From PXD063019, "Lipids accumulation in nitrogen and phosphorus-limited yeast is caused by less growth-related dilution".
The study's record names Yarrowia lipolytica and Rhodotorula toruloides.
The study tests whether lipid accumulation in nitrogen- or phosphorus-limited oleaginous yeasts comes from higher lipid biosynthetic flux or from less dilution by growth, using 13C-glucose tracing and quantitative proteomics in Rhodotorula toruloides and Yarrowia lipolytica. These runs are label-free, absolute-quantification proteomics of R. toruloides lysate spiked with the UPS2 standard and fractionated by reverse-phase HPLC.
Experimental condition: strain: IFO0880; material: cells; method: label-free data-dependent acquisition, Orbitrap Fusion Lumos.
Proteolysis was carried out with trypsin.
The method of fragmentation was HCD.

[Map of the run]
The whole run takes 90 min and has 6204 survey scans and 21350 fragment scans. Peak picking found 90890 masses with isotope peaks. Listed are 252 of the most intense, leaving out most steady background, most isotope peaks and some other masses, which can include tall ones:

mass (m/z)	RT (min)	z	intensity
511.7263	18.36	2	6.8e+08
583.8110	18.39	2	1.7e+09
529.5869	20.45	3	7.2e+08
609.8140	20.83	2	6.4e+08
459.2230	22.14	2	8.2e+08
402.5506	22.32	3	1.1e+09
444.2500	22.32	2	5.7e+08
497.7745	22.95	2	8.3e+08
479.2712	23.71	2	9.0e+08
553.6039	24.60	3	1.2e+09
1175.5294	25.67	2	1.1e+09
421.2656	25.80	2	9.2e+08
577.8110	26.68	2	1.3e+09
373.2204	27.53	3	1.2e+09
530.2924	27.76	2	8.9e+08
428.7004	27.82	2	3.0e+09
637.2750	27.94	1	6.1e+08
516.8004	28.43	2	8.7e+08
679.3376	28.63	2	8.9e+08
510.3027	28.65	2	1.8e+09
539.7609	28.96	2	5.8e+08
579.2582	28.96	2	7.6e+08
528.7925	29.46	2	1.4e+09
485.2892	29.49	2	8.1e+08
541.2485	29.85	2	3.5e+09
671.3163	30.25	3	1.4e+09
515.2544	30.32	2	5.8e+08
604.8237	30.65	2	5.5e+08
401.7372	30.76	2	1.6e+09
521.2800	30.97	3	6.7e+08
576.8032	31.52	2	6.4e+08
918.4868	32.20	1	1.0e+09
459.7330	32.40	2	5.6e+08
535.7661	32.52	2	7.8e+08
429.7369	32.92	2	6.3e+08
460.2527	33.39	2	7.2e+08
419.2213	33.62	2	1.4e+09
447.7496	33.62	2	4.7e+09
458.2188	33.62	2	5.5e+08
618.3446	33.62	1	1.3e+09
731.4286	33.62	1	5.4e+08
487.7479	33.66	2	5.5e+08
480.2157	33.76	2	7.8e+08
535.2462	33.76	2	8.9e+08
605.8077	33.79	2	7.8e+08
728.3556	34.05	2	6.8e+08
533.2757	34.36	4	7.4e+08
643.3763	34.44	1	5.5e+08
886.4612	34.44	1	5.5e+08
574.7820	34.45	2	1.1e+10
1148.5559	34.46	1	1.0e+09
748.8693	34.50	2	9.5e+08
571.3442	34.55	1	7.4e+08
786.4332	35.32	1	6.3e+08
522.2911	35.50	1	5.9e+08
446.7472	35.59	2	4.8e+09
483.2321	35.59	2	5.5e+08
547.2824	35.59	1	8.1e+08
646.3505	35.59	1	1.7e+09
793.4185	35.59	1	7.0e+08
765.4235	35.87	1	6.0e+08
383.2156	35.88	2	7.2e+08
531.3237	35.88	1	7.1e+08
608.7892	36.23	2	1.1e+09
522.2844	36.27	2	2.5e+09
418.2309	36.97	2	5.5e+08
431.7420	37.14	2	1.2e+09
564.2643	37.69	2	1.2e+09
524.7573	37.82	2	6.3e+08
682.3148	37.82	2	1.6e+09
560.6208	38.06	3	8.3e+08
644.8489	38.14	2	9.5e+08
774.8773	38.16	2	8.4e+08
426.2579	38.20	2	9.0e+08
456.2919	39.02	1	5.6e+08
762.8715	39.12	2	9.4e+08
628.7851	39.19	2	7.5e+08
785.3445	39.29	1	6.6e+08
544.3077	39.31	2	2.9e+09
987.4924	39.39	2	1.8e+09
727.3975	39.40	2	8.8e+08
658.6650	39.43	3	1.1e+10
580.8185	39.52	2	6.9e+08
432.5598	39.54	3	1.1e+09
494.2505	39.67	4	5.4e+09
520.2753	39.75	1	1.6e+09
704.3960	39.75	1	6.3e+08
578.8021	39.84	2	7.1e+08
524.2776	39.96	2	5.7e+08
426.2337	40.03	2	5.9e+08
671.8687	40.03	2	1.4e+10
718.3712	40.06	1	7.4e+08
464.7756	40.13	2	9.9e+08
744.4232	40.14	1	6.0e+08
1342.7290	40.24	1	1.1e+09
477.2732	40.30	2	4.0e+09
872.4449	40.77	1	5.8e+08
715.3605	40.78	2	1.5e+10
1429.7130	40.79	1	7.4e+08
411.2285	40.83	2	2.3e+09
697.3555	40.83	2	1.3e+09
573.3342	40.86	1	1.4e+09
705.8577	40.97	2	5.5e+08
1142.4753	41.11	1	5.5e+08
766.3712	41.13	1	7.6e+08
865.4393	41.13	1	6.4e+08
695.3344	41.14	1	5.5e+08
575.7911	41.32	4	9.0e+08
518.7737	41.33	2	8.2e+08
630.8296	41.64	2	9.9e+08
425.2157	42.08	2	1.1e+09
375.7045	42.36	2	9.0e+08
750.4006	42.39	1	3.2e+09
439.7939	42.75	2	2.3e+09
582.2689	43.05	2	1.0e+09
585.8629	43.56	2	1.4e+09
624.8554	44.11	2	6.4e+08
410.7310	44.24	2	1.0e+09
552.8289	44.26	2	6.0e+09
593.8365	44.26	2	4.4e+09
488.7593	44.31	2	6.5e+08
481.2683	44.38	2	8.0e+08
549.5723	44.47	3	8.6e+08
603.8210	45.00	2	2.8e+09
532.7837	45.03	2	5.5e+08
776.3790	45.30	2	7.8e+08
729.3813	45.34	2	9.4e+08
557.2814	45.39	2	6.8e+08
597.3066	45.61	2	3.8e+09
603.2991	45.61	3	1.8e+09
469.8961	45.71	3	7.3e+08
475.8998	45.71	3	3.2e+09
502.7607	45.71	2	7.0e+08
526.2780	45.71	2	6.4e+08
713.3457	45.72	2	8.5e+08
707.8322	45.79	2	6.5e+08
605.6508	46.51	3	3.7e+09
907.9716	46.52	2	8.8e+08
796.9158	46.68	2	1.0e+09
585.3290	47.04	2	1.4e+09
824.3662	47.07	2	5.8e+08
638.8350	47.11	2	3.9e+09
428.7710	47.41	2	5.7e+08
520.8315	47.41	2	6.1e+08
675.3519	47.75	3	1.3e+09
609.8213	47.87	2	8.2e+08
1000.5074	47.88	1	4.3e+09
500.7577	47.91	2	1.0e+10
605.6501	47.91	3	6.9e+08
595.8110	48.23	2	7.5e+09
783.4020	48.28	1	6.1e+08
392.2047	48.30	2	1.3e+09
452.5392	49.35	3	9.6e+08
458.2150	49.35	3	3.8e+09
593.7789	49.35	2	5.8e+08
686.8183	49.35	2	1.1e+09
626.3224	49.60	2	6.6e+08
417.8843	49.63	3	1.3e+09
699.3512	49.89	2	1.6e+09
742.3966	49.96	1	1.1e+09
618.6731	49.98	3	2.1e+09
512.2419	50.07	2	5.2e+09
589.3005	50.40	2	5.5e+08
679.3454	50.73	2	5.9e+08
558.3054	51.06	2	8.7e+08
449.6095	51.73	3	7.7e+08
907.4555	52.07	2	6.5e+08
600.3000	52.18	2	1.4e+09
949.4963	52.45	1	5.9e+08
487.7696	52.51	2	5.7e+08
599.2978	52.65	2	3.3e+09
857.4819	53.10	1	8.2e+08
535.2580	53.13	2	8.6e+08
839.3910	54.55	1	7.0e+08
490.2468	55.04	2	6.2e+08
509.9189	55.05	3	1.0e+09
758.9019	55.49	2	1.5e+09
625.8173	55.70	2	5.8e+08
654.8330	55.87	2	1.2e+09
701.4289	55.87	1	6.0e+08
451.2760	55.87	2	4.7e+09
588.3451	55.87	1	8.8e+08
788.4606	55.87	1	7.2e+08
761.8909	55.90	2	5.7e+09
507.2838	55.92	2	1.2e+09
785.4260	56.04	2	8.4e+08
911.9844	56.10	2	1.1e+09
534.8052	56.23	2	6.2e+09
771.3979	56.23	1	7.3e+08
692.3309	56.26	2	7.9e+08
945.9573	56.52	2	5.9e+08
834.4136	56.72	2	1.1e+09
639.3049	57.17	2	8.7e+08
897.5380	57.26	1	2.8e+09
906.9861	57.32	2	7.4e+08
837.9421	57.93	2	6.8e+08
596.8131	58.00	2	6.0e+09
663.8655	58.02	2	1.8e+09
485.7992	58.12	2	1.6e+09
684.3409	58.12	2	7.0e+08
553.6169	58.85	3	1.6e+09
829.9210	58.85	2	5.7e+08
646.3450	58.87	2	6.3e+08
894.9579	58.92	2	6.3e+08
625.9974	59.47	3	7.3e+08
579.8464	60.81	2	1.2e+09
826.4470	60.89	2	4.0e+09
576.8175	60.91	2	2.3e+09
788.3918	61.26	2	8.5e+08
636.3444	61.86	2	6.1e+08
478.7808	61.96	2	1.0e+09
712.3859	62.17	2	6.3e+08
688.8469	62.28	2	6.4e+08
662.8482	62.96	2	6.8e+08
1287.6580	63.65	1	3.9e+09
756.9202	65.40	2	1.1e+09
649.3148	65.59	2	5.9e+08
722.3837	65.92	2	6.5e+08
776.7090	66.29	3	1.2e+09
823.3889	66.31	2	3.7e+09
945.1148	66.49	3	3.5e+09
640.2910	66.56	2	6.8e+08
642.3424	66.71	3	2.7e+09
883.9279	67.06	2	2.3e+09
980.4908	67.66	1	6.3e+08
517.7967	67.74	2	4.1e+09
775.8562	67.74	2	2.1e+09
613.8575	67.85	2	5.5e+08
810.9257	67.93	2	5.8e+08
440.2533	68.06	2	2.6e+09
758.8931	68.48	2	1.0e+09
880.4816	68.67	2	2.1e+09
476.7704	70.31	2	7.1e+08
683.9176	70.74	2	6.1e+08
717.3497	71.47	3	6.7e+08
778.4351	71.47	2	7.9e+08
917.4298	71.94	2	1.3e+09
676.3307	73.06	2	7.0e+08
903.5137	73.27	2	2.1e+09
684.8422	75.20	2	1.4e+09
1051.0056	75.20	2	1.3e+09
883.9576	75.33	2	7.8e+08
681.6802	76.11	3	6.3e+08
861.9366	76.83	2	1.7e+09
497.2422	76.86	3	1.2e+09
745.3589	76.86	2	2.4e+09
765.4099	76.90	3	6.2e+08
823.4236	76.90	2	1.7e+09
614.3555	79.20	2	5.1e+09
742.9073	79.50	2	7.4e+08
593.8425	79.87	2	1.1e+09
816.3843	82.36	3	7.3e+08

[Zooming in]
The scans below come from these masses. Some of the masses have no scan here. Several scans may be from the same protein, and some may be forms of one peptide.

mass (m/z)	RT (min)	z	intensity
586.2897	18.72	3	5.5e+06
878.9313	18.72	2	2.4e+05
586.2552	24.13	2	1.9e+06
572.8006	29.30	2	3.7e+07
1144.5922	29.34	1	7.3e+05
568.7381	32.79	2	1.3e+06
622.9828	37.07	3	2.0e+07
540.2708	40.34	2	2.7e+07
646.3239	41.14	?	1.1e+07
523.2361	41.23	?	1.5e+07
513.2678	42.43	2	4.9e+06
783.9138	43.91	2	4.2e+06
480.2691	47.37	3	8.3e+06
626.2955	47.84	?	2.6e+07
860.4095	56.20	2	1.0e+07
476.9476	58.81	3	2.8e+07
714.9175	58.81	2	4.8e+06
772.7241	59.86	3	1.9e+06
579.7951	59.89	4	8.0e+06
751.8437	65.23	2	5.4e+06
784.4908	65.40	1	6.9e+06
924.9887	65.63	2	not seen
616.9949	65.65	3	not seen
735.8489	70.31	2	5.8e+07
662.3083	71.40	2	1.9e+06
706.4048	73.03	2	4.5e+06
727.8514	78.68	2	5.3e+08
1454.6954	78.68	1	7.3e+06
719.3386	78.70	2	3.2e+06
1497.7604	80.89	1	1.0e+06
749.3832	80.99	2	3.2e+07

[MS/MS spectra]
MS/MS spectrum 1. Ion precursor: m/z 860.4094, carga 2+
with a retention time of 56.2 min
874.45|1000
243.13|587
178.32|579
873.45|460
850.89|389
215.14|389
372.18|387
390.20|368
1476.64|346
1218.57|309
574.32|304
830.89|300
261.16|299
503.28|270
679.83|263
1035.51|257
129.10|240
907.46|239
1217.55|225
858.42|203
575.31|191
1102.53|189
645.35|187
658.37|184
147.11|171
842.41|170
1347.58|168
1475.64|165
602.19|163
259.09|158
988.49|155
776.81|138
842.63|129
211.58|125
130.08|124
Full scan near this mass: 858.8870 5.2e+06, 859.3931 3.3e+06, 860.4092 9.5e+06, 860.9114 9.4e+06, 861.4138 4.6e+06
Candidate: unknown

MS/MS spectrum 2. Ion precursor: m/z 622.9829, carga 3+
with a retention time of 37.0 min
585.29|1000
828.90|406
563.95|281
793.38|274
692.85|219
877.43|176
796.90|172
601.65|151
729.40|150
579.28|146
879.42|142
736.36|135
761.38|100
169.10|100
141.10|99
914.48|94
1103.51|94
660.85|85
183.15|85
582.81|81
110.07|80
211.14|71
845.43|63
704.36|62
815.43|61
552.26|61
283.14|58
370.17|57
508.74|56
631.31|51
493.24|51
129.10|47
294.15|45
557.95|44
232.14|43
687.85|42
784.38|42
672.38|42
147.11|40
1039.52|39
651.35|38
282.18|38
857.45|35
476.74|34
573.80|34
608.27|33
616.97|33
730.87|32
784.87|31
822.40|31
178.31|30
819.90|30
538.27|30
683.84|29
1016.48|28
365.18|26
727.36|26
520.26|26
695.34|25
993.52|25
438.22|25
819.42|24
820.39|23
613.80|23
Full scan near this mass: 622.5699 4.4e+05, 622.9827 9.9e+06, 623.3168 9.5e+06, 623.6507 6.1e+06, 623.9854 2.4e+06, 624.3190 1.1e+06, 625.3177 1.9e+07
Candidate: LPANSPAISHGTLDQAM[+15.9949]K
Conf.: 99%
Also possible: nothing close
From: BY PROTMAP: gi|472586754|gb|EMS24273.1| signal recognition particle subunit SRP19 [Rhodosporidium toruloides NP11] gi|647398167|emb|CDR41797.1| RHTO0S06e06502g1_1 [Rhodosporidium toruloides] (FGENESH: predicted gene_3.440, A0A0K3CB61)
Annotation: imm. H at 110.07, y1-H2O at 129.10, int PA-CO at 141.10, y1 at 147.11, int PA at 169.10, a2 at 183.15, b2 at 211.14, b3 at 282.18, int PAN at 283.14, y2 at 294.15, y3 at 365.18, int PANS at 370.17, y9-CH4SO^2 at 476.74, y4 at 493.24, y9^2 at 508.74, y10-CH4SO^2 at 520.26, y10^2 at 552.26, b12^2 at 573.80, y17^3 at 585.29, precursor-CH4SO^3 at 601.65, y5 at 608.27, precursor-H2O^3 at 616.97, b7 at 651.35, y13-CH4SO^2 at 660.85, y13-H2O^2 at 683.84, b14^2 at 687.85, y13^2 at 692.85, y14-CH4SO^2 at 704.36, y14-H2O^2 at 727.36, y14^2 at 736.36, y15-CH4SO^2 at 761.38, y15-H2O^2 at 784.38, y15-NH3^2 at 784.87, y15^2 at 793.38, y16-CH4SO^2 at 796.90, y8-CH4SO at 815.43, y16-H2O^2 at 819.90, y16-NH3^2 at 820.39, y7 at 822.40, y16^2 at 828.90, y17-CH4SO^2 at 845.43, y17^2 at 877.43, y8 at 879.42, y9 at 1016.48, y10-CH4SO at 1039.52, y10 at 1103.51

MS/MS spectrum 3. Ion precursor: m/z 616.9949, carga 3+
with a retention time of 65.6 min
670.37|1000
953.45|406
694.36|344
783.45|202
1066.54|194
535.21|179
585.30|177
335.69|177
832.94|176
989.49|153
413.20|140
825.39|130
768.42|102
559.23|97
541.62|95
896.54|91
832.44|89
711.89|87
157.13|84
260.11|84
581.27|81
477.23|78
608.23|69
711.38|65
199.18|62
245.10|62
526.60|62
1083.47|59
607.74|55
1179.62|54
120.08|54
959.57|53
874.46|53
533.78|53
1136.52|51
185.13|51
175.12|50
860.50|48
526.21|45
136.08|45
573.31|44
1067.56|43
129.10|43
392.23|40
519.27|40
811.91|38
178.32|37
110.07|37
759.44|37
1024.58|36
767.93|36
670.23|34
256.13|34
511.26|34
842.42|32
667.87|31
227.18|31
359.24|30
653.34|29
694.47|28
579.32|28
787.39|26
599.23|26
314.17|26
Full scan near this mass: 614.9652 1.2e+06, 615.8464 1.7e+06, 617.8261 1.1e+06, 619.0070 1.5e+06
Candidate: HVESGALMQIIPGNNIR
Conf.: 99%
Also possible: nothing close
From: BY PROTMAP: gi|472587293|gb|EMS24792.1| Rho guanyl-nucleotide exchange factor [Rhodosporidium toruloides NP11] gi|647401220|emb|CDR47302.1| RHTO0S14e01948g1_1 [Rhodosporidium toruloides] (FGENESH: predicted gene_2.580, A0A0K3CAI0)
Annotation: imm. H at 110.07, int AL-CO at 157.13, y1 at 175.12, int AL at 185.13, int II-CO at 199.18, int II at 227.18, int MQ at 260.11, y6^2 at 335.69, y7^2 at 392.23, b8^2 at 413.20, b9^2 at 477.23, b10^2 at 533.78, y5 at 573.31, b6 at 581.27, y6-NH3 at 653.34, y6 at 670.37, b7 at 694.36, y7 at 783.45, b8 at 825.39, y8 at 896.54, b9 at 953.45, b10 at 1066.54, b11 at 1179.62

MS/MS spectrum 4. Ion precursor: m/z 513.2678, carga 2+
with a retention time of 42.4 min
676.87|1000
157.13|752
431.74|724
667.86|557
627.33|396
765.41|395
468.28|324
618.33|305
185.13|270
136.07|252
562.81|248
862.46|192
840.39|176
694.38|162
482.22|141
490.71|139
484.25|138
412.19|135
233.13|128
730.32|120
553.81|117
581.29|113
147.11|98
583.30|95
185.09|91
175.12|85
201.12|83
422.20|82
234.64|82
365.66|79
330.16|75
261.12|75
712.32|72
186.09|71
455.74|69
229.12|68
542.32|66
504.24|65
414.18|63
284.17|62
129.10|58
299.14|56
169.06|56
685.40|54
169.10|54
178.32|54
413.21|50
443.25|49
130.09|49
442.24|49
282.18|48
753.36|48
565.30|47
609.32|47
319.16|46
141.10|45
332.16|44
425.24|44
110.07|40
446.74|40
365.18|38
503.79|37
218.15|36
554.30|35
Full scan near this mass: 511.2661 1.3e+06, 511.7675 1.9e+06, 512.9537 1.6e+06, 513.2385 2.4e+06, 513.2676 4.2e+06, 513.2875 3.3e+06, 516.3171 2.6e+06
Candidate: YPAIVYGDK
Conf.: 99%
Also possible: nothing close
From: FGENESH: predicted gene_2.320 protein (FGENESH: predicted gene_2.320, A0A0K3C9V4)
Annotation: y1-H2O at 129.10, y1-NH3 at 130.09, imm. Y at 136.07, y1 at 147.11, a2 at 233.13, b2 at 261.12, int PAI at 282.18, y3 at 319.16, b3 at 332.16, y8^2 at 431.74, y4 at 482.22, y5 at 581.29, y6 at 694.38, y7 at 765.41, y8 at 862.46

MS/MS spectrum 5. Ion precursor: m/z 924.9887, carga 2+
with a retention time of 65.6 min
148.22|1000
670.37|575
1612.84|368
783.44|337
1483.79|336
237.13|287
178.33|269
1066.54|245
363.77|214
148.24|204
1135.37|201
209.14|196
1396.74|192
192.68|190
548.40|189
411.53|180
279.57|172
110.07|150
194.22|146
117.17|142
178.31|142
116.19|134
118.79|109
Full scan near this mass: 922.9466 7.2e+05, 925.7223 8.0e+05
The same neutral mass as scan 3, at another charge and at about the same time. The peaks in common include scan 3's b10, y6 and y7.
Candidate: HVESGALMQIIPGNNIR
Conf.: 90%
Also possible: nothing close
From: BY PROTMAP: gi|472587293|gb|EMS24792.1| Rho guanyl-nucleotide exchange factor [Rhodosporidium toruloides NP11] gi|647401220|emb|CDR47302.1| RHTO0S14e01948g1_1 [Rhodosporidium toruloides] (FGENESH: predicted gene_2.580, A0A0K3CAI0)
Annotation: imm. H at 110.07, a2 at 209.14, b2 at 237.13, y6 at 670.37, y7 at 783.44, b10 at 1066.54, y14 at 1483.79, y15 at 1612.84

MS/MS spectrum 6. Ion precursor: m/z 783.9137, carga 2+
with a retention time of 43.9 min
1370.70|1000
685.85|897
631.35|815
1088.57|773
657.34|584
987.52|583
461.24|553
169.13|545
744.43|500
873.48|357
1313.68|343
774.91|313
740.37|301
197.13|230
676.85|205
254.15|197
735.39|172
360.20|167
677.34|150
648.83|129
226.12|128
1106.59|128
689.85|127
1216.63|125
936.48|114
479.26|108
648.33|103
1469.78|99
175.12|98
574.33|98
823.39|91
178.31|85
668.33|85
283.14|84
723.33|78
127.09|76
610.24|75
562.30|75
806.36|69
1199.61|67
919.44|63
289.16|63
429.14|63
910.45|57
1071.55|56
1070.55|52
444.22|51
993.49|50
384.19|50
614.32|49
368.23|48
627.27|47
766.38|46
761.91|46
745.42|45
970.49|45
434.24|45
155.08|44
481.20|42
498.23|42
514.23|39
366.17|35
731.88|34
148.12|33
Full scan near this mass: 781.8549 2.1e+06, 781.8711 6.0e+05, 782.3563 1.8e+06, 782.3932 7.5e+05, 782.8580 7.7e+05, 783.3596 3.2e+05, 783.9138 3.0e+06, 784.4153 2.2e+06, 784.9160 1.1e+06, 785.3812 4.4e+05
Candidate: PVGPQTNEIGITANR
Conf.: 99%
Also possible: nothing close
From: Aldehyde/histidinol dehydrogenase (FGENESH: predicted gene_15.61, A0A0K3CMN4)
Annotation: int GP-CO at 127.09, int GP at 155.08, a2 at 169.13, y1 at 175.12, b2 at 197.13, int PQ at 226.12, b3 at 254.15, int GPQ at 283.14, y2 at 289.16, y3 at 360.20, int GPQT at 384.19, y4-NH3 at 444.22, y4 at 461.24, b5 at 479.26, b6-H2O at 562.30, y5 at 574.33, y6-NH3 at 614.32, y6 at 631.35, y12-H2O^2 at 648.33, y12-NH3^2 at 648.83, y12^2 at 657.34, y13-H2O^2 at 676.85, y13-NH3^2 at 677.34, y13^2 at 685.85, y14^2 at 735.39, y7 at 744.43, precursor-H2O^2 at 774.91, b8-NH3 at 806.36, b8 at 823.39, y8 at 873.48, b9-NH3 at 919.44, b9 at 936.48, y9-NH3 at 970.49, y9 at 987.52, b10 at 993.49, y10-H2O at 1070.55, y10-NH3 at 1071.55, y10 at 1088.57, b11 at 1106.59, y11-NH3 at 1199.61, y11 at 1216.63, y12 at 1313.68, y13 at 1370.70, y14 at 1469.78

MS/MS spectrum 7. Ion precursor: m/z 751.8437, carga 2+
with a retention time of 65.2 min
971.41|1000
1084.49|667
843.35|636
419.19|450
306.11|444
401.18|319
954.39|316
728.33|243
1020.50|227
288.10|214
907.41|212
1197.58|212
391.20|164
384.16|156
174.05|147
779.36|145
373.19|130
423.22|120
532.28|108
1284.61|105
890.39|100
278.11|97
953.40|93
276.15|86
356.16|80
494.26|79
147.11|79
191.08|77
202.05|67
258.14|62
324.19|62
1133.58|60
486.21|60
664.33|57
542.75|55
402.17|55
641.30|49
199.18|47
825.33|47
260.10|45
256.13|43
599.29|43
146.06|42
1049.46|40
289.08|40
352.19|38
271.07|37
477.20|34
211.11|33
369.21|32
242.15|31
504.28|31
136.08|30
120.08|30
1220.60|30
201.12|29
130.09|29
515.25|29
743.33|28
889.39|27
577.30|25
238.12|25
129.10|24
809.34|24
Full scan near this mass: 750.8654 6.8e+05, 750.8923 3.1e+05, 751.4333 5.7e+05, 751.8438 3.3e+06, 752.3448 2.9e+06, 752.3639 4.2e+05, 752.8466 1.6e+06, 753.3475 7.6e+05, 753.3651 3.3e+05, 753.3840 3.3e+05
Candidate: W[+31.9898]SLLQDSM[+15.9949]AFEK
Conf.: 90%
Also possible: nothing close
From: Transaldolase (FGENESH: predicted gene_12.96, A0A0K3CNM1)
Annotation: imm. F at 120.08, y1-H2O at 129.10, y1-NH3 at 130.09, y1 at 147.11, a1 at 191.08, int SL at 201.12, int LQ at 242.15, y2-H2O at 258.14, y2 at 276.15, a2 at 278.11, b2-H2O at 288.10, b2 at 306.11, a3 at 391.20, b3-H2O at 401.18, b3 at 419.19, y3 at 423.22, y8-H2O^2 at 477.20, y8^2 at 486.21, y4 at 494.26, a4 at 504.28, b4 at 532.28, y9^2 at 542.75, y5-CH4SO at 577.30, y10^2 at 599.29, y5 at 641.30, y6-CH4SO at 664.33, y6 at 728.33, precursor-NH3^2 at 743.33, y7-CH4SO at 779.36, y7 at 843.35, y8-CH4SO at 907.41, y8-H2O at 953.40, y8-NH3 at 954.39, y8 at 971.41, y9-CH4SO at 1020.50, y9 at 1084.49, y10-CH4SO at 1133.58, y10 at 1197.58, y11 at 1284.61

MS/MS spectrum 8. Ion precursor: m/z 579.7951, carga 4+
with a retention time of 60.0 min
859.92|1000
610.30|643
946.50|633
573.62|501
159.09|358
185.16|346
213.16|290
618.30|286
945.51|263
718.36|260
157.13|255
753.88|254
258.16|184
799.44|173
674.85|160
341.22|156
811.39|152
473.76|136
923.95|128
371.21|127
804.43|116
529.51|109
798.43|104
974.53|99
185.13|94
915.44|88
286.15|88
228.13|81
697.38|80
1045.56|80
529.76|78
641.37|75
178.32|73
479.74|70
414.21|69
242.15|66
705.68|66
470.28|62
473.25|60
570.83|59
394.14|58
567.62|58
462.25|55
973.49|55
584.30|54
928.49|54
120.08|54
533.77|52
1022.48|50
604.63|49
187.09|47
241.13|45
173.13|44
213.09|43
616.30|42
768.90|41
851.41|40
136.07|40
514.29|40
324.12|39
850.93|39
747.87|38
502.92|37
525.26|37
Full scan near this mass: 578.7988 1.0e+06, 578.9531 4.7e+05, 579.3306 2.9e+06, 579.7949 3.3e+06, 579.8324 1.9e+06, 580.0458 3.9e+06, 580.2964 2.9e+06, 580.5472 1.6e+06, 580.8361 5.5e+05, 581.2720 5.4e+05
Candidate: ALWVQPDASLGRPPHNDWTR
Conf.: 99%
Also possible: nothing close
From: BY PROTMAP: gi|472586754|gb|EMS24273.1| signal recognition particle subunit SRP19 [Rhodosporidium toruloides NP11] gi|647398167|emb|CDR41797.1| RHTO0S06e06502g1_1 [Rhodosporidium toruloides] (FGENESH: predicted gene_3.440, A0A0K3CB61)
Annotation: a2 at 157.13, imm. W at 159.09, b2 at 185.13, int PD at 213.09, int VQ at 228.13, y2-H2O at 258.16, int WV at 286.15, b3 at 371.21, int WVQ at 414.21, y3 at 462.25, b4 at 470.28, y13^3 at 502.92, y18^4 at 533.77, y15^3 at 573.62, y16^3 at 616.30, y10^2 at 618.30, y11^2 at 674.85, y12^2 at 718.36, y13^2 at 753.88, b15-H2O^2 at 804.43, y14^2 at 811.39, y15-H2O^2 at 850.93, y15-NH3^2 at 851.41, y15^2 at 859.92, y16-NH3^2 at 915.44, y16^2 at 923.95, y17^2 at 973.49, y8 at 1022.48
Likely interfering peptide: IVFTLDQPPK (2+), giving b2 at 213.16, y3 at 341.22, y5 at 584.30, y7 at 798.43, y8 at 945.51

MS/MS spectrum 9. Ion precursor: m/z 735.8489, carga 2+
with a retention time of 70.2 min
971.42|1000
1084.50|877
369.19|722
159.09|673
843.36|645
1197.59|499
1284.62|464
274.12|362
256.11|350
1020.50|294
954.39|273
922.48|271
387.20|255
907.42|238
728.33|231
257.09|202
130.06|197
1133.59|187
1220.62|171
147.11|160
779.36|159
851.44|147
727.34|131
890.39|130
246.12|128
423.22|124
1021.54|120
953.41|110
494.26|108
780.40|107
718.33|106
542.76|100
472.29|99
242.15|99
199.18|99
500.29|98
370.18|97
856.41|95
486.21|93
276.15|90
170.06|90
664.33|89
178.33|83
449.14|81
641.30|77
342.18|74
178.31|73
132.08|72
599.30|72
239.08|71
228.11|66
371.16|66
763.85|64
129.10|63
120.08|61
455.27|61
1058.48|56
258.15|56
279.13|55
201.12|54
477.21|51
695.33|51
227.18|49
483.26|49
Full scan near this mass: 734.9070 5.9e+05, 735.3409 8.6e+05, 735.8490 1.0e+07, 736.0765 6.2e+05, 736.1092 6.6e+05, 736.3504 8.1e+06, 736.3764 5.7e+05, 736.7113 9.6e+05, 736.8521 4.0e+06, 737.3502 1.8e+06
Against scan 7, the neutral mass is about 31.99 Da lighter. Recurring here: scan 7's y7, y8, y8^2, y9, y9^2, y10, y10^2 and y11. Moved by the same mass: that scan's b2 to 274.12, b3 to 387.20, b4 to 500.29.
Candidate: WSLLQDSM[+15.9949]AFEK
Conf.: 99%
Also possible: nothing close
From: Transaldolase (FGENESH: predicted gene_12.96, A0A0K3CNM1)
Annotation: imm. F at 120.08, y1-H2O at 129.10, y1 at 147.11, imm. W at 159.09, int LL-CO at 199.18, int SL at 201.12, int LL at 227.18, int LQ at 242.15, a2 at 246.12, b2-H2O at 256.11, y2-H2O at 258.15, b2 at 274.12, y2 at 276.15, b3-H2O at 369.19, b3 at 387.20, y3 at 423.22, a4 at 472.29, y8-H2O^2 at 477.21, y8^2 at 486.21, y4 at 494.26, b4 at 500.29, y9^2 at 542.76, y10^2 at 599.30, y5 at 641.30, y6-CH4SO at 664.33, precursor-NH3^2 at 727.34, y6 at 728.33, y7-CH4SO at 779.36, y7 at 843.36, y8-CH4SO at 907.42, y8-H2O at 953.41, y8-NH3 at 954.39, y8 at 971.42, y9-CH4SO at 1020.50, y9 at 1084.50, y10-CH4SO at 1133.59, y10 at 1197.59, y11-CH4SO at 1220.62, y11 at 1284.62

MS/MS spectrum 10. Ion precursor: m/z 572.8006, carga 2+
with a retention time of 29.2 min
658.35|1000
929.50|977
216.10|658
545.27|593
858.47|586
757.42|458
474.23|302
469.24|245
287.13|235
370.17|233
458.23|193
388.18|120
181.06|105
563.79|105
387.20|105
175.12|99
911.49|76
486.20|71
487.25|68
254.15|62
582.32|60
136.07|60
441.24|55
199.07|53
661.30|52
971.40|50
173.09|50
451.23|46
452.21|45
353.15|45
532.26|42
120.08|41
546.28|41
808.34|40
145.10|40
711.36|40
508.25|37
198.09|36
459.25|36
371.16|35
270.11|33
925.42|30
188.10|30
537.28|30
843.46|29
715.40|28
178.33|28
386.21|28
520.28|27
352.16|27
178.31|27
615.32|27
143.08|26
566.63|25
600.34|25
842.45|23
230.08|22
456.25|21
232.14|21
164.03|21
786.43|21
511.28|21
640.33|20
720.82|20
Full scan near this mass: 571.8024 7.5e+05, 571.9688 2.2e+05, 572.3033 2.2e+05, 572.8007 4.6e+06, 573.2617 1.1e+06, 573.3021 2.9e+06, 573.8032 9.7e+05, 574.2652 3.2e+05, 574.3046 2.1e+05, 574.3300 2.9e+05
Candidate: SQATVIASPDR
Conf.: 99%
Also possible: nothing close
From: DASH complex subunit ASK1 (FGENESH: predicted gene_1.450, A0A0K3C4M6)
Annotation: int AT-CO at 145.10, int AT at 173.09, y1 at 175.12, a2 at 188.10, b2-H2O at 198.09, b2-NH3 at 199.07, b2 at 216.10, b3-NH3 at 270.11, b3 at 287.13, b4-H2O at 370.17, b4-NH3 at 371.16, y3 at 387.20, b4 at 388.18, y9-H2O^2 at 456.25, a5 at 459.25, b5-H2O at 469.24, y4 at 474.23, b5 at 487.25, y10-H2O^2 at 520.28, y5 at 545.27, precursor-H2O^2 at 563.79, b6-H2O at 582.32, b6 at 600.34, y6-H2O at 640.33, y6 at 658.35, y7 at 757.42, y8 at 858.47, y9-H2O at 911.49, y9 at 929.50

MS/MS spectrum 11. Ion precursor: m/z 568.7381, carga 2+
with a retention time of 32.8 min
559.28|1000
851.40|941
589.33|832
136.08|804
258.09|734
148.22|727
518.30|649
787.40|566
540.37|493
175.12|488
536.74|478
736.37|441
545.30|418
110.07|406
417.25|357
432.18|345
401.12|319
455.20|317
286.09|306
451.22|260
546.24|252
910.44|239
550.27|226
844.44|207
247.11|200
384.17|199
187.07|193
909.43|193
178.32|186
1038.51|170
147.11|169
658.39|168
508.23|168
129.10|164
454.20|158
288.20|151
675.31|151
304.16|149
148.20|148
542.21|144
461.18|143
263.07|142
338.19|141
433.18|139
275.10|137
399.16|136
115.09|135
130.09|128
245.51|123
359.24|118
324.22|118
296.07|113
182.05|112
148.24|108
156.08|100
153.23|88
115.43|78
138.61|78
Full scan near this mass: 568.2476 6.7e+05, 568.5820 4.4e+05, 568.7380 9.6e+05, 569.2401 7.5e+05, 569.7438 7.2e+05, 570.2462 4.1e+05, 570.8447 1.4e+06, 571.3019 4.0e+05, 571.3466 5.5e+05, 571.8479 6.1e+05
Candidate: GC[+125.0477]DM[+15.9949]ATLER
Conf.: 99%
Also possible: nothing close
From: 2'-phosphotransferase (FGENESH: predicted gene_2.203, A0A0K3C8H9)
Annotation: y1 at 175.12, a2 at 258.09, b2 at 286.09, y2 at 304.16, b3 at 401.12, y3 at 417.25, y4 at 518.30, precursor-CH4SO^2 at 536.74, y5 at 589.33, y6 at 736.37, y7-CH4SO at 787.40, y7 at 851.40

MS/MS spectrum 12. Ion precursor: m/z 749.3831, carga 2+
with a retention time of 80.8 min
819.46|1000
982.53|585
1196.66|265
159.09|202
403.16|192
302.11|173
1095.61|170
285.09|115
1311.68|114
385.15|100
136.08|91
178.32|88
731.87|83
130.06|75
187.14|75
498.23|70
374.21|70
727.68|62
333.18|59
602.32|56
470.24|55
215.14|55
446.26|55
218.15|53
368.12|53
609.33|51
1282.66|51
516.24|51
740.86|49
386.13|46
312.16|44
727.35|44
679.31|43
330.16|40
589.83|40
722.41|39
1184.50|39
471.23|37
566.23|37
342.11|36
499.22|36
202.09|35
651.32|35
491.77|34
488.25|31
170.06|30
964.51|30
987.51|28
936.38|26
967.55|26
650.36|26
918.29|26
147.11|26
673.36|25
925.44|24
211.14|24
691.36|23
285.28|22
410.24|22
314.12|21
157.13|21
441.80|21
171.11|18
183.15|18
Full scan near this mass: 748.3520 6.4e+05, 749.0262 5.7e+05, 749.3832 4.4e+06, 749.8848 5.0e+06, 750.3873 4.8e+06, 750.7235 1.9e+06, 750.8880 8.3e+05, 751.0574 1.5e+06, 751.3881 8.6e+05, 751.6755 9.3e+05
Candidate: WDTLYPLYIDAK
Conf.: 99%
Also possible: nothing close
From: BY PROTMAP: gi|472586754|gb|EMS24273.1| signal recognition particle subunit SRP19 [Rhodosporidium toruloides NP11] gi|647398167|emb|CDR41797.1| RHTO0S06e06502g1_1 [Rhodosporidium toruloides] (FGENESH: predicted gene_3.440, A0A0K3CB61)
Annotation: imm. Y at 136.08, y1 at 147.11, imm. W at 159.09, int TL-CO at 187.14, int TL at 215.14, y2 at 218.15, b2 at 302.11, int DTL-H2O at 312.16, int DTL at 330.16, y3 at 333.18, int LYP at 374.21, b3-H2O at 385.15, b3 at 403.16, y4 at 446.26, y8^2 at 491.77, b4-H2O at 498.23, b4 at 516.24, y10-H2O^2 at 589.83, int PLYID at 602.32, y5 at 609.33, a5 at 651.32, int PLYIDA at 673.36, b5 at 679.31, y6 at 722.41, precursor-NH3^2 at 740.86, y7 at 819.46, y8-H2O at 964.51, y8 at 982.53, y9 at 1095.61, y10 at 1196.66, y11 at 1311.68

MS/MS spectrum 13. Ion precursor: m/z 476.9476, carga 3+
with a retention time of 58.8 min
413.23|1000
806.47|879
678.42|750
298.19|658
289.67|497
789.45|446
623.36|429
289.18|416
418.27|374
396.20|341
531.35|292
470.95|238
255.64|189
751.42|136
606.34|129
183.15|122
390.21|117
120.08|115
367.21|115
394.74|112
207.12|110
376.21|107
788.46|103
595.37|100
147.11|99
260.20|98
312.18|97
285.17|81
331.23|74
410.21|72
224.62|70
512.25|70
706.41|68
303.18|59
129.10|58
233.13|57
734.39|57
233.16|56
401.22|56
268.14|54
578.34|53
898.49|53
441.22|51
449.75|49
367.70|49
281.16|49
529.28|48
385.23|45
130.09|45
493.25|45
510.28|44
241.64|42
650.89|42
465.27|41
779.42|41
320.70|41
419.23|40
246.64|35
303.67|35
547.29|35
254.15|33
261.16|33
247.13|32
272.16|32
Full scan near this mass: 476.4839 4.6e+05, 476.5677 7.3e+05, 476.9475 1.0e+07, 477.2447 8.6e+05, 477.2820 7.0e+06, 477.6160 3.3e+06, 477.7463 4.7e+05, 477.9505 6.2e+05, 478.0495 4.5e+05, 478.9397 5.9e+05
Candidate: QRQPIQFISALK
Conf.: 99%
Also possible: nothing close
From: Transaldolase (FGENESH: predicted gene_12.96, A0A0K3CNM1)
Annotation: imm. F at 120.08, y1-H2O at 129.10, y1-NH3 at 130.09, y1 at 147.11, b3^2 at 207.12, int FI-CO at 233.16, b4-H2O^2 at 246.64, b4-NH3^2 at 247.13, int ISA-H2O at 254.15, b4^2 at 255.64, y2 at 260.20, int FI at 261.16, b2-NH3 at 268.14, int ISA at 272.16, b2 at 285.17, b5-H2O^2 at 303.18, b5-NH3^2 at 303.67, b5^2 at 312.18, y3 at 331.23, b6-H2O^2 at 367.21, b6-NH3^2 at 367.70, b6^2 at 376.21, a3 at 385.23, y7-H2O^2 at 394.74, b3-NH3 at 396.20, b3 at 413.23, y4 at 418.27, int FISA at 419.23, b7^2 at 449.75, precursor-H2O^3 at 470.95, b4-NH3 at 493.25, b4 at 510.28, y5 at 531.35, a5 at 595.37, b5-NH3 at 606.34, b5 at 623.36, y11^2 at 650.89, y6 at 678.42, b6-NH3 at 734.39, b6 at 751.42, y7-H2O at 788.46, y7-NH3 at 789.45, y7 at 806.47, b7 at 898.49

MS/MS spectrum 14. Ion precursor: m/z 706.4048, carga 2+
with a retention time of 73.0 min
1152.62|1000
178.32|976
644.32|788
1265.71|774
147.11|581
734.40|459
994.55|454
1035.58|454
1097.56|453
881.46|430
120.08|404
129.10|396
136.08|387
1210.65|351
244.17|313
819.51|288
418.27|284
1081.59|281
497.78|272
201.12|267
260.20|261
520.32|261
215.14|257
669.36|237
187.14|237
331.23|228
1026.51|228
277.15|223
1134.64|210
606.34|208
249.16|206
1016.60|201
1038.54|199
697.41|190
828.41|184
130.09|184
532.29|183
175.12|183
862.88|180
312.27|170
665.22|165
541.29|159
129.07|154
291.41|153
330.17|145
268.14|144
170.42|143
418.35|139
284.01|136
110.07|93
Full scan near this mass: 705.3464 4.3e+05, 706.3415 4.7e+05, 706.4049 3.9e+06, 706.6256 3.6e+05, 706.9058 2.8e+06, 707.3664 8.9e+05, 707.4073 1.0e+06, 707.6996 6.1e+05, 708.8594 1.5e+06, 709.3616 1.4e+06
Against scan 13, the neutral mass is about 17.03 Da lighter. Shared peaks include scan 13's y1, y2, y3 and y4. Shifted by that mass: that scan's b2 to 268.14, b5 to 606.34, b6 to 734.40, b7 to 881.46.
Candidate: [-17.0265]-QRQPIQFISALK
Conf.: 99%
Also possible: nothing close
From: Transaldolase (FGENESH: predicted gene_12.96, A0A0K3CNM1)
Annotation: imm. F at 120.08, y1-H2O at 129.10, y1-NH3 at 130.09, y1 at 147.11, int IS at 201.12, y2 at 260.20, b2 at 268.14, y3 at 331.23, y4 at 418.27, b8^2 at 497.78, b9-H2O^2 at 532.29, b9^2 at 541.29, b5 at 606.34, precursor-H2O^2 at 697.41, b6 at 734.40, b7 at 881.46, b8 at 994.55, y9 at 1016.60, b9 at 1081.59, b10 at 1152.62, b11 at 1265.71

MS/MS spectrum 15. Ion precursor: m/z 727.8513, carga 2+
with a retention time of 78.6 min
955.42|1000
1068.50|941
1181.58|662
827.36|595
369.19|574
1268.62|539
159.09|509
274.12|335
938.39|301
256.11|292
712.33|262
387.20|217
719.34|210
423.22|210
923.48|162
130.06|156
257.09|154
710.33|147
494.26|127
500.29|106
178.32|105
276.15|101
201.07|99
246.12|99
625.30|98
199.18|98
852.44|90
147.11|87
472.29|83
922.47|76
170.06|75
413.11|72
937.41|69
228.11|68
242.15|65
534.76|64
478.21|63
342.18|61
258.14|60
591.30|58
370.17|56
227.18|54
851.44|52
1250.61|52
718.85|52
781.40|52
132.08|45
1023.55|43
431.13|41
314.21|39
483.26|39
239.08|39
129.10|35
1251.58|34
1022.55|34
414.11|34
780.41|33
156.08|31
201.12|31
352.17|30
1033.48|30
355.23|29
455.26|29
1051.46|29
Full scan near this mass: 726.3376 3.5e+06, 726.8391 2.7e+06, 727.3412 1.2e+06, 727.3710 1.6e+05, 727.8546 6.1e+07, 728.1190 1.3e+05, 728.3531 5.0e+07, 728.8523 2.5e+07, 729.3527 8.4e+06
Compared with scan 9, this peptide measures about 16.00 Da lighter. The peaks in common include that scan's b2, b3, b4, y1, y2, y3 and y4. Shifted by that mass, divided by the ion's charge: scan 9's y5 to 625.30, y6 to 712.33, y7 to 827.36, y8 to 955.42, y8^2 to 478.21.
Candidate: WSLLQDSMAFEK
Conf.: 99%
Also possible: nothing close
From: Transaldolase (FGENESH: predicted gene_12.96, A0A0K3CNM1)
Annotation: y1-H2O at 129.10, y1 at 147.11, imm. W at 159.09, int LL-CO at 199.18, int SL at 201.12, int LL at 227.18, int LQ at 242.15, a2 at 246.12, b2-H2O at 256.11, y2-H2O at 258.14, b2 at 274.12, y2 at 276.15, int SLL at 314.21, int LLQ at 355.23, b3-H2O at 369.19, b3 at 387.20, y3 at 423.22, a4 at 472.29, y8^2 at 478.21, y4 at 494.26, b4 at 500.29, y9^2 at 534.76, y10^2 at 591.30, y5 at 625.30, y6 at 712.33, precursor-H2O^2 at 718.85, precursor-NH3^2 at 719.34, y7 at 827.36, y8-H2O at 937.41, y8-NH3 at 938.39, y8 at 955.42, y9-NH3 at 1051.46, y9 at 1068.50, y10 at 1181.58, y11-H2O at 1250.61, y11-NH3 at 1251.58, y11 at 1268.62

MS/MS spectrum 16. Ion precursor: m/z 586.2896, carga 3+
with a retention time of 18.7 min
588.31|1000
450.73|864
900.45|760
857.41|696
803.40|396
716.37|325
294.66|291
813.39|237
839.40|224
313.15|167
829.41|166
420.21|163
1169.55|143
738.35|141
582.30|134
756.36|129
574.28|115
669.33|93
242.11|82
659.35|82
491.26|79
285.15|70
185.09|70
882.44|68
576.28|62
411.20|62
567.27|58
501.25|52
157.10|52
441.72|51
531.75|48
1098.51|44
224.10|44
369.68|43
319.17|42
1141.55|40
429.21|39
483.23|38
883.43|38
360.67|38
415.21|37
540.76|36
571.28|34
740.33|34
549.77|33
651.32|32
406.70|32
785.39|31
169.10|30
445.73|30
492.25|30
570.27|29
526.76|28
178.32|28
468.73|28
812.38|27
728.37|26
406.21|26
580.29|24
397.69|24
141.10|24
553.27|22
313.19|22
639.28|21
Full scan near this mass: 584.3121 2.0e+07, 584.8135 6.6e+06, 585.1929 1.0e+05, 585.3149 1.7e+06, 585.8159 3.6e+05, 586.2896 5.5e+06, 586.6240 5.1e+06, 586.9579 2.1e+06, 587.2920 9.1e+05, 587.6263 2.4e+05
Candidate: VGRGPDSSTPSGAPATGSR
Conf.: 99%
Also possible: nothing close
From: DASH complex subunit ASK1 (FGENESH: predicted gene_1.450, A0A0K3C4M6)
Annotation: int AP-CO at 141.10, b2 at 157.10, int AP at 169.10, int PS at 185.09, int PSG-H2O at 224.10, int PSG at 242.11, y6^2 at 294.66, int PSGA at 313.15, b3 at 313.19, y3 at 319.17, b8-H2O^2 at 369.68, b9^2 at 429.21, y10-H2O^2 at 441.72, y10^2 at 450.73, b10-H2O^2 at 468.73, y5 at 491.26, y11-H2O^2 at 492.25, y11^2 at 501.25, b12-H2O^2 at 540.76, b12^2 at 549.77, y18^3 at 553.27, y6-NH3 at 571.28, b13-H2O^2 at 576.28, precursor-H2O^3 at 580.29, b6 at 582.30, y6 at 588.31, b7-H2O at 651.32, y7 at 659.35, b7 at 669.33, y8 at 716.37, a8 at 728.37, b8-H2O at 738.35, b8 at 756.36, y9-H2O at 785.39, y9 at 803.40, a9 at 829.41, b9-H2O at 839.40, b9 at 857.41, y10-H2O at 882.44, y10-NH3 at 883.43, y10 at 900.45, b12 at 1098.51, a13 at 1141.55, b13 at 1169.55

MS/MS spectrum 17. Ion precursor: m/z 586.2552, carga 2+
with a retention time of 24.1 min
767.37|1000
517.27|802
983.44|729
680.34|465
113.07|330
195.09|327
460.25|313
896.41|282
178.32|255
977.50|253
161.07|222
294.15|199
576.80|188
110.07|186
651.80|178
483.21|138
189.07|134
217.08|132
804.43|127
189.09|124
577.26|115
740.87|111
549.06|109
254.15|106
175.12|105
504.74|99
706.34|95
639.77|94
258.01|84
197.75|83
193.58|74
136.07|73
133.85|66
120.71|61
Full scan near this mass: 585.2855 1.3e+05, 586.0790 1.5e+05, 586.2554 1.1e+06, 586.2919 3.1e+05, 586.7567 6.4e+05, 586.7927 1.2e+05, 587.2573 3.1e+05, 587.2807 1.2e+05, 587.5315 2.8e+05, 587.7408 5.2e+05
Candidate: GMSESYGPSTR
Conf.: 99%
Also possible: nothing close
From: FGENESH: predicted gene_2.320 protein (FGENESH: predicted gene_2.320, A0A0K3C9V4)
Annotation: imm. Y at 136.07, a2 at 161.07, y1 at 175.12, b2 at 189.07, int ST at 189.09, int SE at 217.08, y4 at 460.25, y9-H2O^2 at 483.21, y5 at 517.27, y6 at 680.34, y7 at 767.37, y8 at 896.41, y9 at 983.44

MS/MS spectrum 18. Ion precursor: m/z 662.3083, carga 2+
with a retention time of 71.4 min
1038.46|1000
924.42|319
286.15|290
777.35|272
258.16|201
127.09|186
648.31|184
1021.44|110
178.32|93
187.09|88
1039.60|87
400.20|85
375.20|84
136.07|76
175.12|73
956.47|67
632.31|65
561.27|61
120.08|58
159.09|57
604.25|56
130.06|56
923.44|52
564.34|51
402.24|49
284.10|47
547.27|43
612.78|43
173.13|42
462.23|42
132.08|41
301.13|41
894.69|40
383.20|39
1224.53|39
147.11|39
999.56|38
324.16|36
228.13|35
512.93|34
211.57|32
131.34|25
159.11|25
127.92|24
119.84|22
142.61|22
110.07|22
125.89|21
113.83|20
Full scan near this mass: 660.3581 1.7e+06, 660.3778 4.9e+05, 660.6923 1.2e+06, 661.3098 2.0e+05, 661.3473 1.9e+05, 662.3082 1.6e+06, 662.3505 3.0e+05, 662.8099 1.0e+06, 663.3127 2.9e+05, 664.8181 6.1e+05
Candidate: VWNFESWAER
Conf.: 99%
Also possible: nothing close
From: FGENESH: predicted gene_2.320 protein (FGENESH: predicted gene_2.320, A0A0K3C9V4)
Annotation: imm. F at 120.08, imm. W at 159.09, y1 at 175.12, a2 at 258.16, b2 at 286.15, int WN at 301.13, y3 at 375.20, b3 at 400.20, b4 at 547.27, y4 at 561.27, y9-NH3^2 at 604.25, y9^2 at 612.78, y5 at 648.31, y6 at 777.35, y7 at 924.42, y8-NH3 at 1021.44, y8 at 1038.46, y9 at 1224.53

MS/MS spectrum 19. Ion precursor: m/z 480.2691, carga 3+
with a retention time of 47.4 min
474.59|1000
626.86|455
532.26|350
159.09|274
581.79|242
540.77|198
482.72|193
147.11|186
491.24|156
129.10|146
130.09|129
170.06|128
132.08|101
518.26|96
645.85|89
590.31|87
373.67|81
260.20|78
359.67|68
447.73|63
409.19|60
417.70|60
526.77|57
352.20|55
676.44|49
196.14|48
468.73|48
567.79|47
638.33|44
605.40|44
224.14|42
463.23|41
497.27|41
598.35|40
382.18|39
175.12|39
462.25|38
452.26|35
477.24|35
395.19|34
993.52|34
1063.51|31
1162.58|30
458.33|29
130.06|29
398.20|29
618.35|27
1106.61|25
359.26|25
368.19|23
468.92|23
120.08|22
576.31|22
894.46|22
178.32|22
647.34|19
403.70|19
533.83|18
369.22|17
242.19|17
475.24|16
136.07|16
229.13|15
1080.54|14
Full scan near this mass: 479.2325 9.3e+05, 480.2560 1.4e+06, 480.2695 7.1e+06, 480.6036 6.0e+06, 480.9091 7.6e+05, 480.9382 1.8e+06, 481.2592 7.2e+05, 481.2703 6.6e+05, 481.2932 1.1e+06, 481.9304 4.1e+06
Candidate: WGERPHAFVVLK
Conf.: 99%
Also possible: nothing close
From: FGENESH: predicted gene_2.320 protein (FGENESH: predicted gene_2.320, A0A0K3C9V4)
Annotation: imm. F at 120.08, y1-H2O at 129.10, y1-NH3 at 130.09, y1 at 147.11, imm. W at 159.09, y2-H2O at 242.19, y2 at 260.20, y3 at 359.26, b6-NH3^2 at 373.67, b6^2 at 382.18, b7-NH3^2 at 409.19, b7^2 at 417.70, y4 at 458.33, precursor-NH3^3 at 474.59, b8-NH3^2 at 482.72, b8^2 at 491.24, b9-NH3^2 at 532.26, y9^2 at 533.83, b9^2 at 540.77, b10-NH3^2 at 581.79, b10^2 at 590.31, y10^2 at 598.35, y5 at 605.40, y11-NH3^2 at 618.35, y11^2 at 626.86, b11-NH3^2 at 638.33, y6 at 676.44, b9-NH3 at 1063.51, b9 at 1080.54, b10-NH3 at 1162.58

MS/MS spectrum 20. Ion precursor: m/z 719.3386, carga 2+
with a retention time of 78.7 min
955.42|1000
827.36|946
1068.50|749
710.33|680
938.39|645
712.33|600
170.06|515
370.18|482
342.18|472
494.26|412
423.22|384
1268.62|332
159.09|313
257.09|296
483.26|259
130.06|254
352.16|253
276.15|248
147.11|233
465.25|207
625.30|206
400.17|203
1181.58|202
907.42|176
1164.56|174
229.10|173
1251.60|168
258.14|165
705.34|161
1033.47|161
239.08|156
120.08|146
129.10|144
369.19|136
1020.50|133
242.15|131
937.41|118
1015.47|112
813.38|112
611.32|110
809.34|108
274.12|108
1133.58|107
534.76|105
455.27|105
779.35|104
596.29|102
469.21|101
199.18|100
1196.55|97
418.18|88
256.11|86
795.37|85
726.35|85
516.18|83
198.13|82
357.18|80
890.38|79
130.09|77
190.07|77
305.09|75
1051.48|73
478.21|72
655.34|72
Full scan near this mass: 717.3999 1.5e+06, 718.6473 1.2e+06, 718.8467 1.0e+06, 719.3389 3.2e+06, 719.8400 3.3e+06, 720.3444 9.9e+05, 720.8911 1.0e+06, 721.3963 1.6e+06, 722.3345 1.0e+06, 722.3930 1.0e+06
Candidate: no confident match

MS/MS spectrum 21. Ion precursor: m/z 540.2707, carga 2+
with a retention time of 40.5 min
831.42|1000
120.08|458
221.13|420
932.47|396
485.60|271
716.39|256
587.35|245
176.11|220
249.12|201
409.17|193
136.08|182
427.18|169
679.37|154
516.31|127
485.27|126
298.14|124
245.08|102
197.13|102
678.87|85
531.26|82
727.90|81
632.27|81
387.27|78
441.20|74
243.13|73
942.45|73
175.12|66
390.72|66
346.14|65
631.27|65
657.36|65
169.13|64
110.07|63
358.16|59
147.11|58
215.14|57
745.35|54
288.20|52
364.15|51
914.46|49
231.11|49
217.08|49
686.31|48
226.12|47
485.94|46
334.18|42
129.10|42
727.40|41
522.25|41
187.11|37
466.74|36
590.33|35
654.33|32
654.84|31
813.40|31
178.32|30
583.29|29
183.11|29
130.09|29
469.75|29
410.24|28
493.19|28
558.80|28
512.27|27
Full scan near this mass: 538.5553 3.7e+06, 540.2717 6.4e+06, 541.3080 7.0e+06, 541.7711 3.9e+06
Candidate: FTDEAEVIR
Conf.: 99%
Also possible: nothing close
From: Aldehyde/histidinol dehydrogenase (FGENESH: predicted gene_15.61, A0A0K3CMN4)
Annotation: imm. F at 120.08, y1 at 175.12, int TD at 217.08, a2 at 221.13, b2-H2O at 231.11, int DE at 245.08, b2 at 249.12, y2 at 288.20, b3-H2O at 346.14, b3 at 364.15, y3 at 387.27, y8^2 at 466.74, b4 at 493.19, y4 at 516.31, y5 at 587.35, y6 at 716.39, y7-H2O at 813.40, y7 at 831.42, y8-H2O at 914.46, y8 at 932.47

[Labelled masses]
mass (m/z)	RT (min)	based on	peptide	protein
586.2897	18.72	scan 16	VGRGPDSSTPSGAPATGSR	DASH complex subunit ASK1 (A0A0K3C4M6)
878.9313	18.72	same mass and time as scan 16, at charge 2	VGRGPDSSTPSGAPATGSR	DASH complex subunit ASK1 (A0A0K3C4M6)
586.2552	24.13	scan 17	GMSESYGPSTR	FGENESH: predicted gene_2.320 protein (A0A0K3C9V4)
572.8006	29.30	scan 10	SQATVIASPDR	DASH complex subunit ASK1 (A0A0K3C4M6)
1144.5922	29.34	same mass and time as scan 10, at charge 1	SQATVIASPDR	DASH complex subunit ASK1 (A0A0K3C4M6)
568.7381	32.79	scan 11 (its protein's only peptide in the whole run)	GC[+125.0477]DM[+15.9949]ATLER	2'-phosphotransferase (A0A0K3C8H9) (rests on one peptide)
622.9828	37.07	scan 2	LPANSPAISHGTLDQAM[+15.9949]K	BY PROTMAP: gi|472586754|gb|EMS24273.1| signal recognition particle subunit SRP19 [Rhodosporidium toruloides NP11] gi|647398167|emb|CDR41797.1| RHTO0S06e06502g1_1 [Rhodosporidium toruloides] (A0A0K3CB61)
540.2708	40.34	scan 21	FTDEAEVIR	Aldehyde/histidinol dehydrogenase (A0A0K3CMN4)
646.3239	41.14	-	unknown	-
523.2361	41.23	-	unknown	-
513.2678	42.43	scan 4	YPAIVYGDK	FGENESH: predicted gene_2.320 protein (A0A0K3C9V4)
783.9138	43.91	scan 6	PVGPQTNEIGITANR	Aldehyde/histidinol dehydrogenase (A0A0K3CMN4)
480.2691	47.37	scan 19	WGERPHAFVVLK	FGENESH: predicted gene_2.320 protein (A0A0K3C9V4)
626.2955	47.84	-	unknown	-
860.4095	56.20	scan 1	unknown	-
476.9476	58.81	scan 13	QRQPIQFISALK	Transaldolase (A0A0K3CNM1)
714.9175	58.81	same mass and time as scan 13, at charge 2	QRQPIQFISALK	Transaldolase (A0A0K3CNM1)
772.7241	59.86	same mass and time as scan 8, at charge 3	ALWVQPDASLGRPPHNDWTR	BY PROTMAP: gi|472586754|gb|EMS24273.1| signal recognition particle subunit SRP19 [Rhodosporidium toruloides NP11] gi|647398167|emb|CDR41797.1| RHTO0S06e06502g1_1 [Rhodosporidium toruloides] (A0A0K3CB61)
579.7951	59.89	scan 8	ALWVQPDASLGRPPHNDWTR	BY PROTMAP: gi|472586754|gb|EMS24273.1| signal recognition particle subunit SRP19 [Rhodosporidium toruloides NP11] gi|647398167|emb|CDR41797.1| RHTO0S06e06502g1_1 [Rhodosporidium toruloides] (A0A0K3CB61)
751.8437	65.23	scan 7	W[+31.9898]SLLQDSM[+15.9949]AFEK	Transaldolase (A0A0K3CNM1)
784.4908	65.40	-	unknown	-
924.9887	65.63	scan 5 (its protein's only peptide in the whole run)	HVESGALMQIIPGNNIR	BY PROTMAP: gi|472587293|gb|EMS24792.1| Rho guanyl-nucleotide exchange factor [Rhodosporidium toruloides NP11] gi|647401220|emb|CDR47302.1| RHTO0S14e01948g1_1 [Rhodosporidium toruloides] (A0A0K3CAI0) (rests on one peptide)
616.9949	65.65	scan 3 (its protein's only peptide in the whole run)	HVESGALMQIIPGNNIR	BY PROTMAP: gi|472587293|gb|EMS24792.1| Rho guanyl-nucleotide exchange factor [Rhodosporidium toruloides NP11] gi|647401220|emb|CDR47302.1| RHTO0S14e01948g1_1 [Rhodosporidium toruloides] (A0A0K3CAI0) (rests on one peptide)
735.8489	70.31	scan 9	WSLLQDSM[+15.9949]AFEK	Transaldolase (A0A0K3CNM1)
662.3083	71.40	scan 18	VWNFESWAER	FGENESH: predicted gene_2.320 protein (A0A0K3C9V4)
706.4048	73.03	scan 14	[-17.0265]-QRQPIQFISALK	Transaldolase (A0A0K3CNM1)
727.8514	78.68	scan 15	WSLLQDSMAFEK	Transaldolase (A0A0K3CNM1)
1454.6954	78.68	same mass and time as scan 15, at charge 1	WSLLQDSMAFEK	Transaldolase (A0A0K3CNM1)
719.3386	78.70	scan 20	unknown	-
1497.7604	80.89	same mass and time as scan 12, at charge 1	WDTLYPLYIDAK	BY PROTMAP: gi|472586754|gb|EMS24273.1| signal recognition particle subunit SRP19 [Rhodosporidium toruloides NP11] gi|647398167|emb|CDR41797.1| RHTO0S06e06502g1_1 [Rhodosporidium toruloides] (A0A0K3CB61)
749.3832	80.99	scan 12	WDTLYPLYIDAK	BY PROTMAP: gi|472586754|gb|EMS24273.1| signal recognition particle subunit SRP19 [Rhodosporidium toruloides NP11] gi|647398167|emb|CDR41797.1| RHTO0S06e06502g1_1 [Rhodosporidium toruloides] (A0A0K3CB61)

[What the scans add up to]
- Scans 2, 8 and 12: 3 peptides of BY PROTMAP: gi|472586754|gb|EMS24273.1| signal recognition particle subunit SRP19 [Rhodosporidium toruloides NP11] gi|647398167|emb|CDR41797.1| RHTO0S06e06502g1_1 [Rhodosporidium toruloides] (FGENESH: predicted gene_3.440, A0A0K3CB61). These scans cover residues 50-81 and 189-206 of its 260 residues.
- Scans 4, 17, 18 and 19: 4 peptides of FGENESH: predicted gene_2.320 protein (FGENESH: predicted gene_2.320, A0A0K3C9V4). These scans cover residues 76-94, 367-377 and 499-510 of its 558 residues.
- Scans 6 and 21: 2 peptides of Aldehyde/histidinol dehydrogenase (FGENESH: predicted gene_15.61, A0A0K3CMN4). These scans cover residues 97-111 and 391-399 of its 481 residues.
- Scans 7, 9, 13, 14 and 15: 2 peptides of Transaldolase (FGENESH: predicted gene_12.96, A0A0K3CNM1). These scans cover residues 756-767 and 1310-1321 of its 1345 residues.
- Scans 10 and 16: 2 peptides of DASH complex subunit ASK1 (FGENESH: predicted gene_1.450, A0A0K3C4M6). These scans cover residues 116-126 and 283-301 of its 691 residues.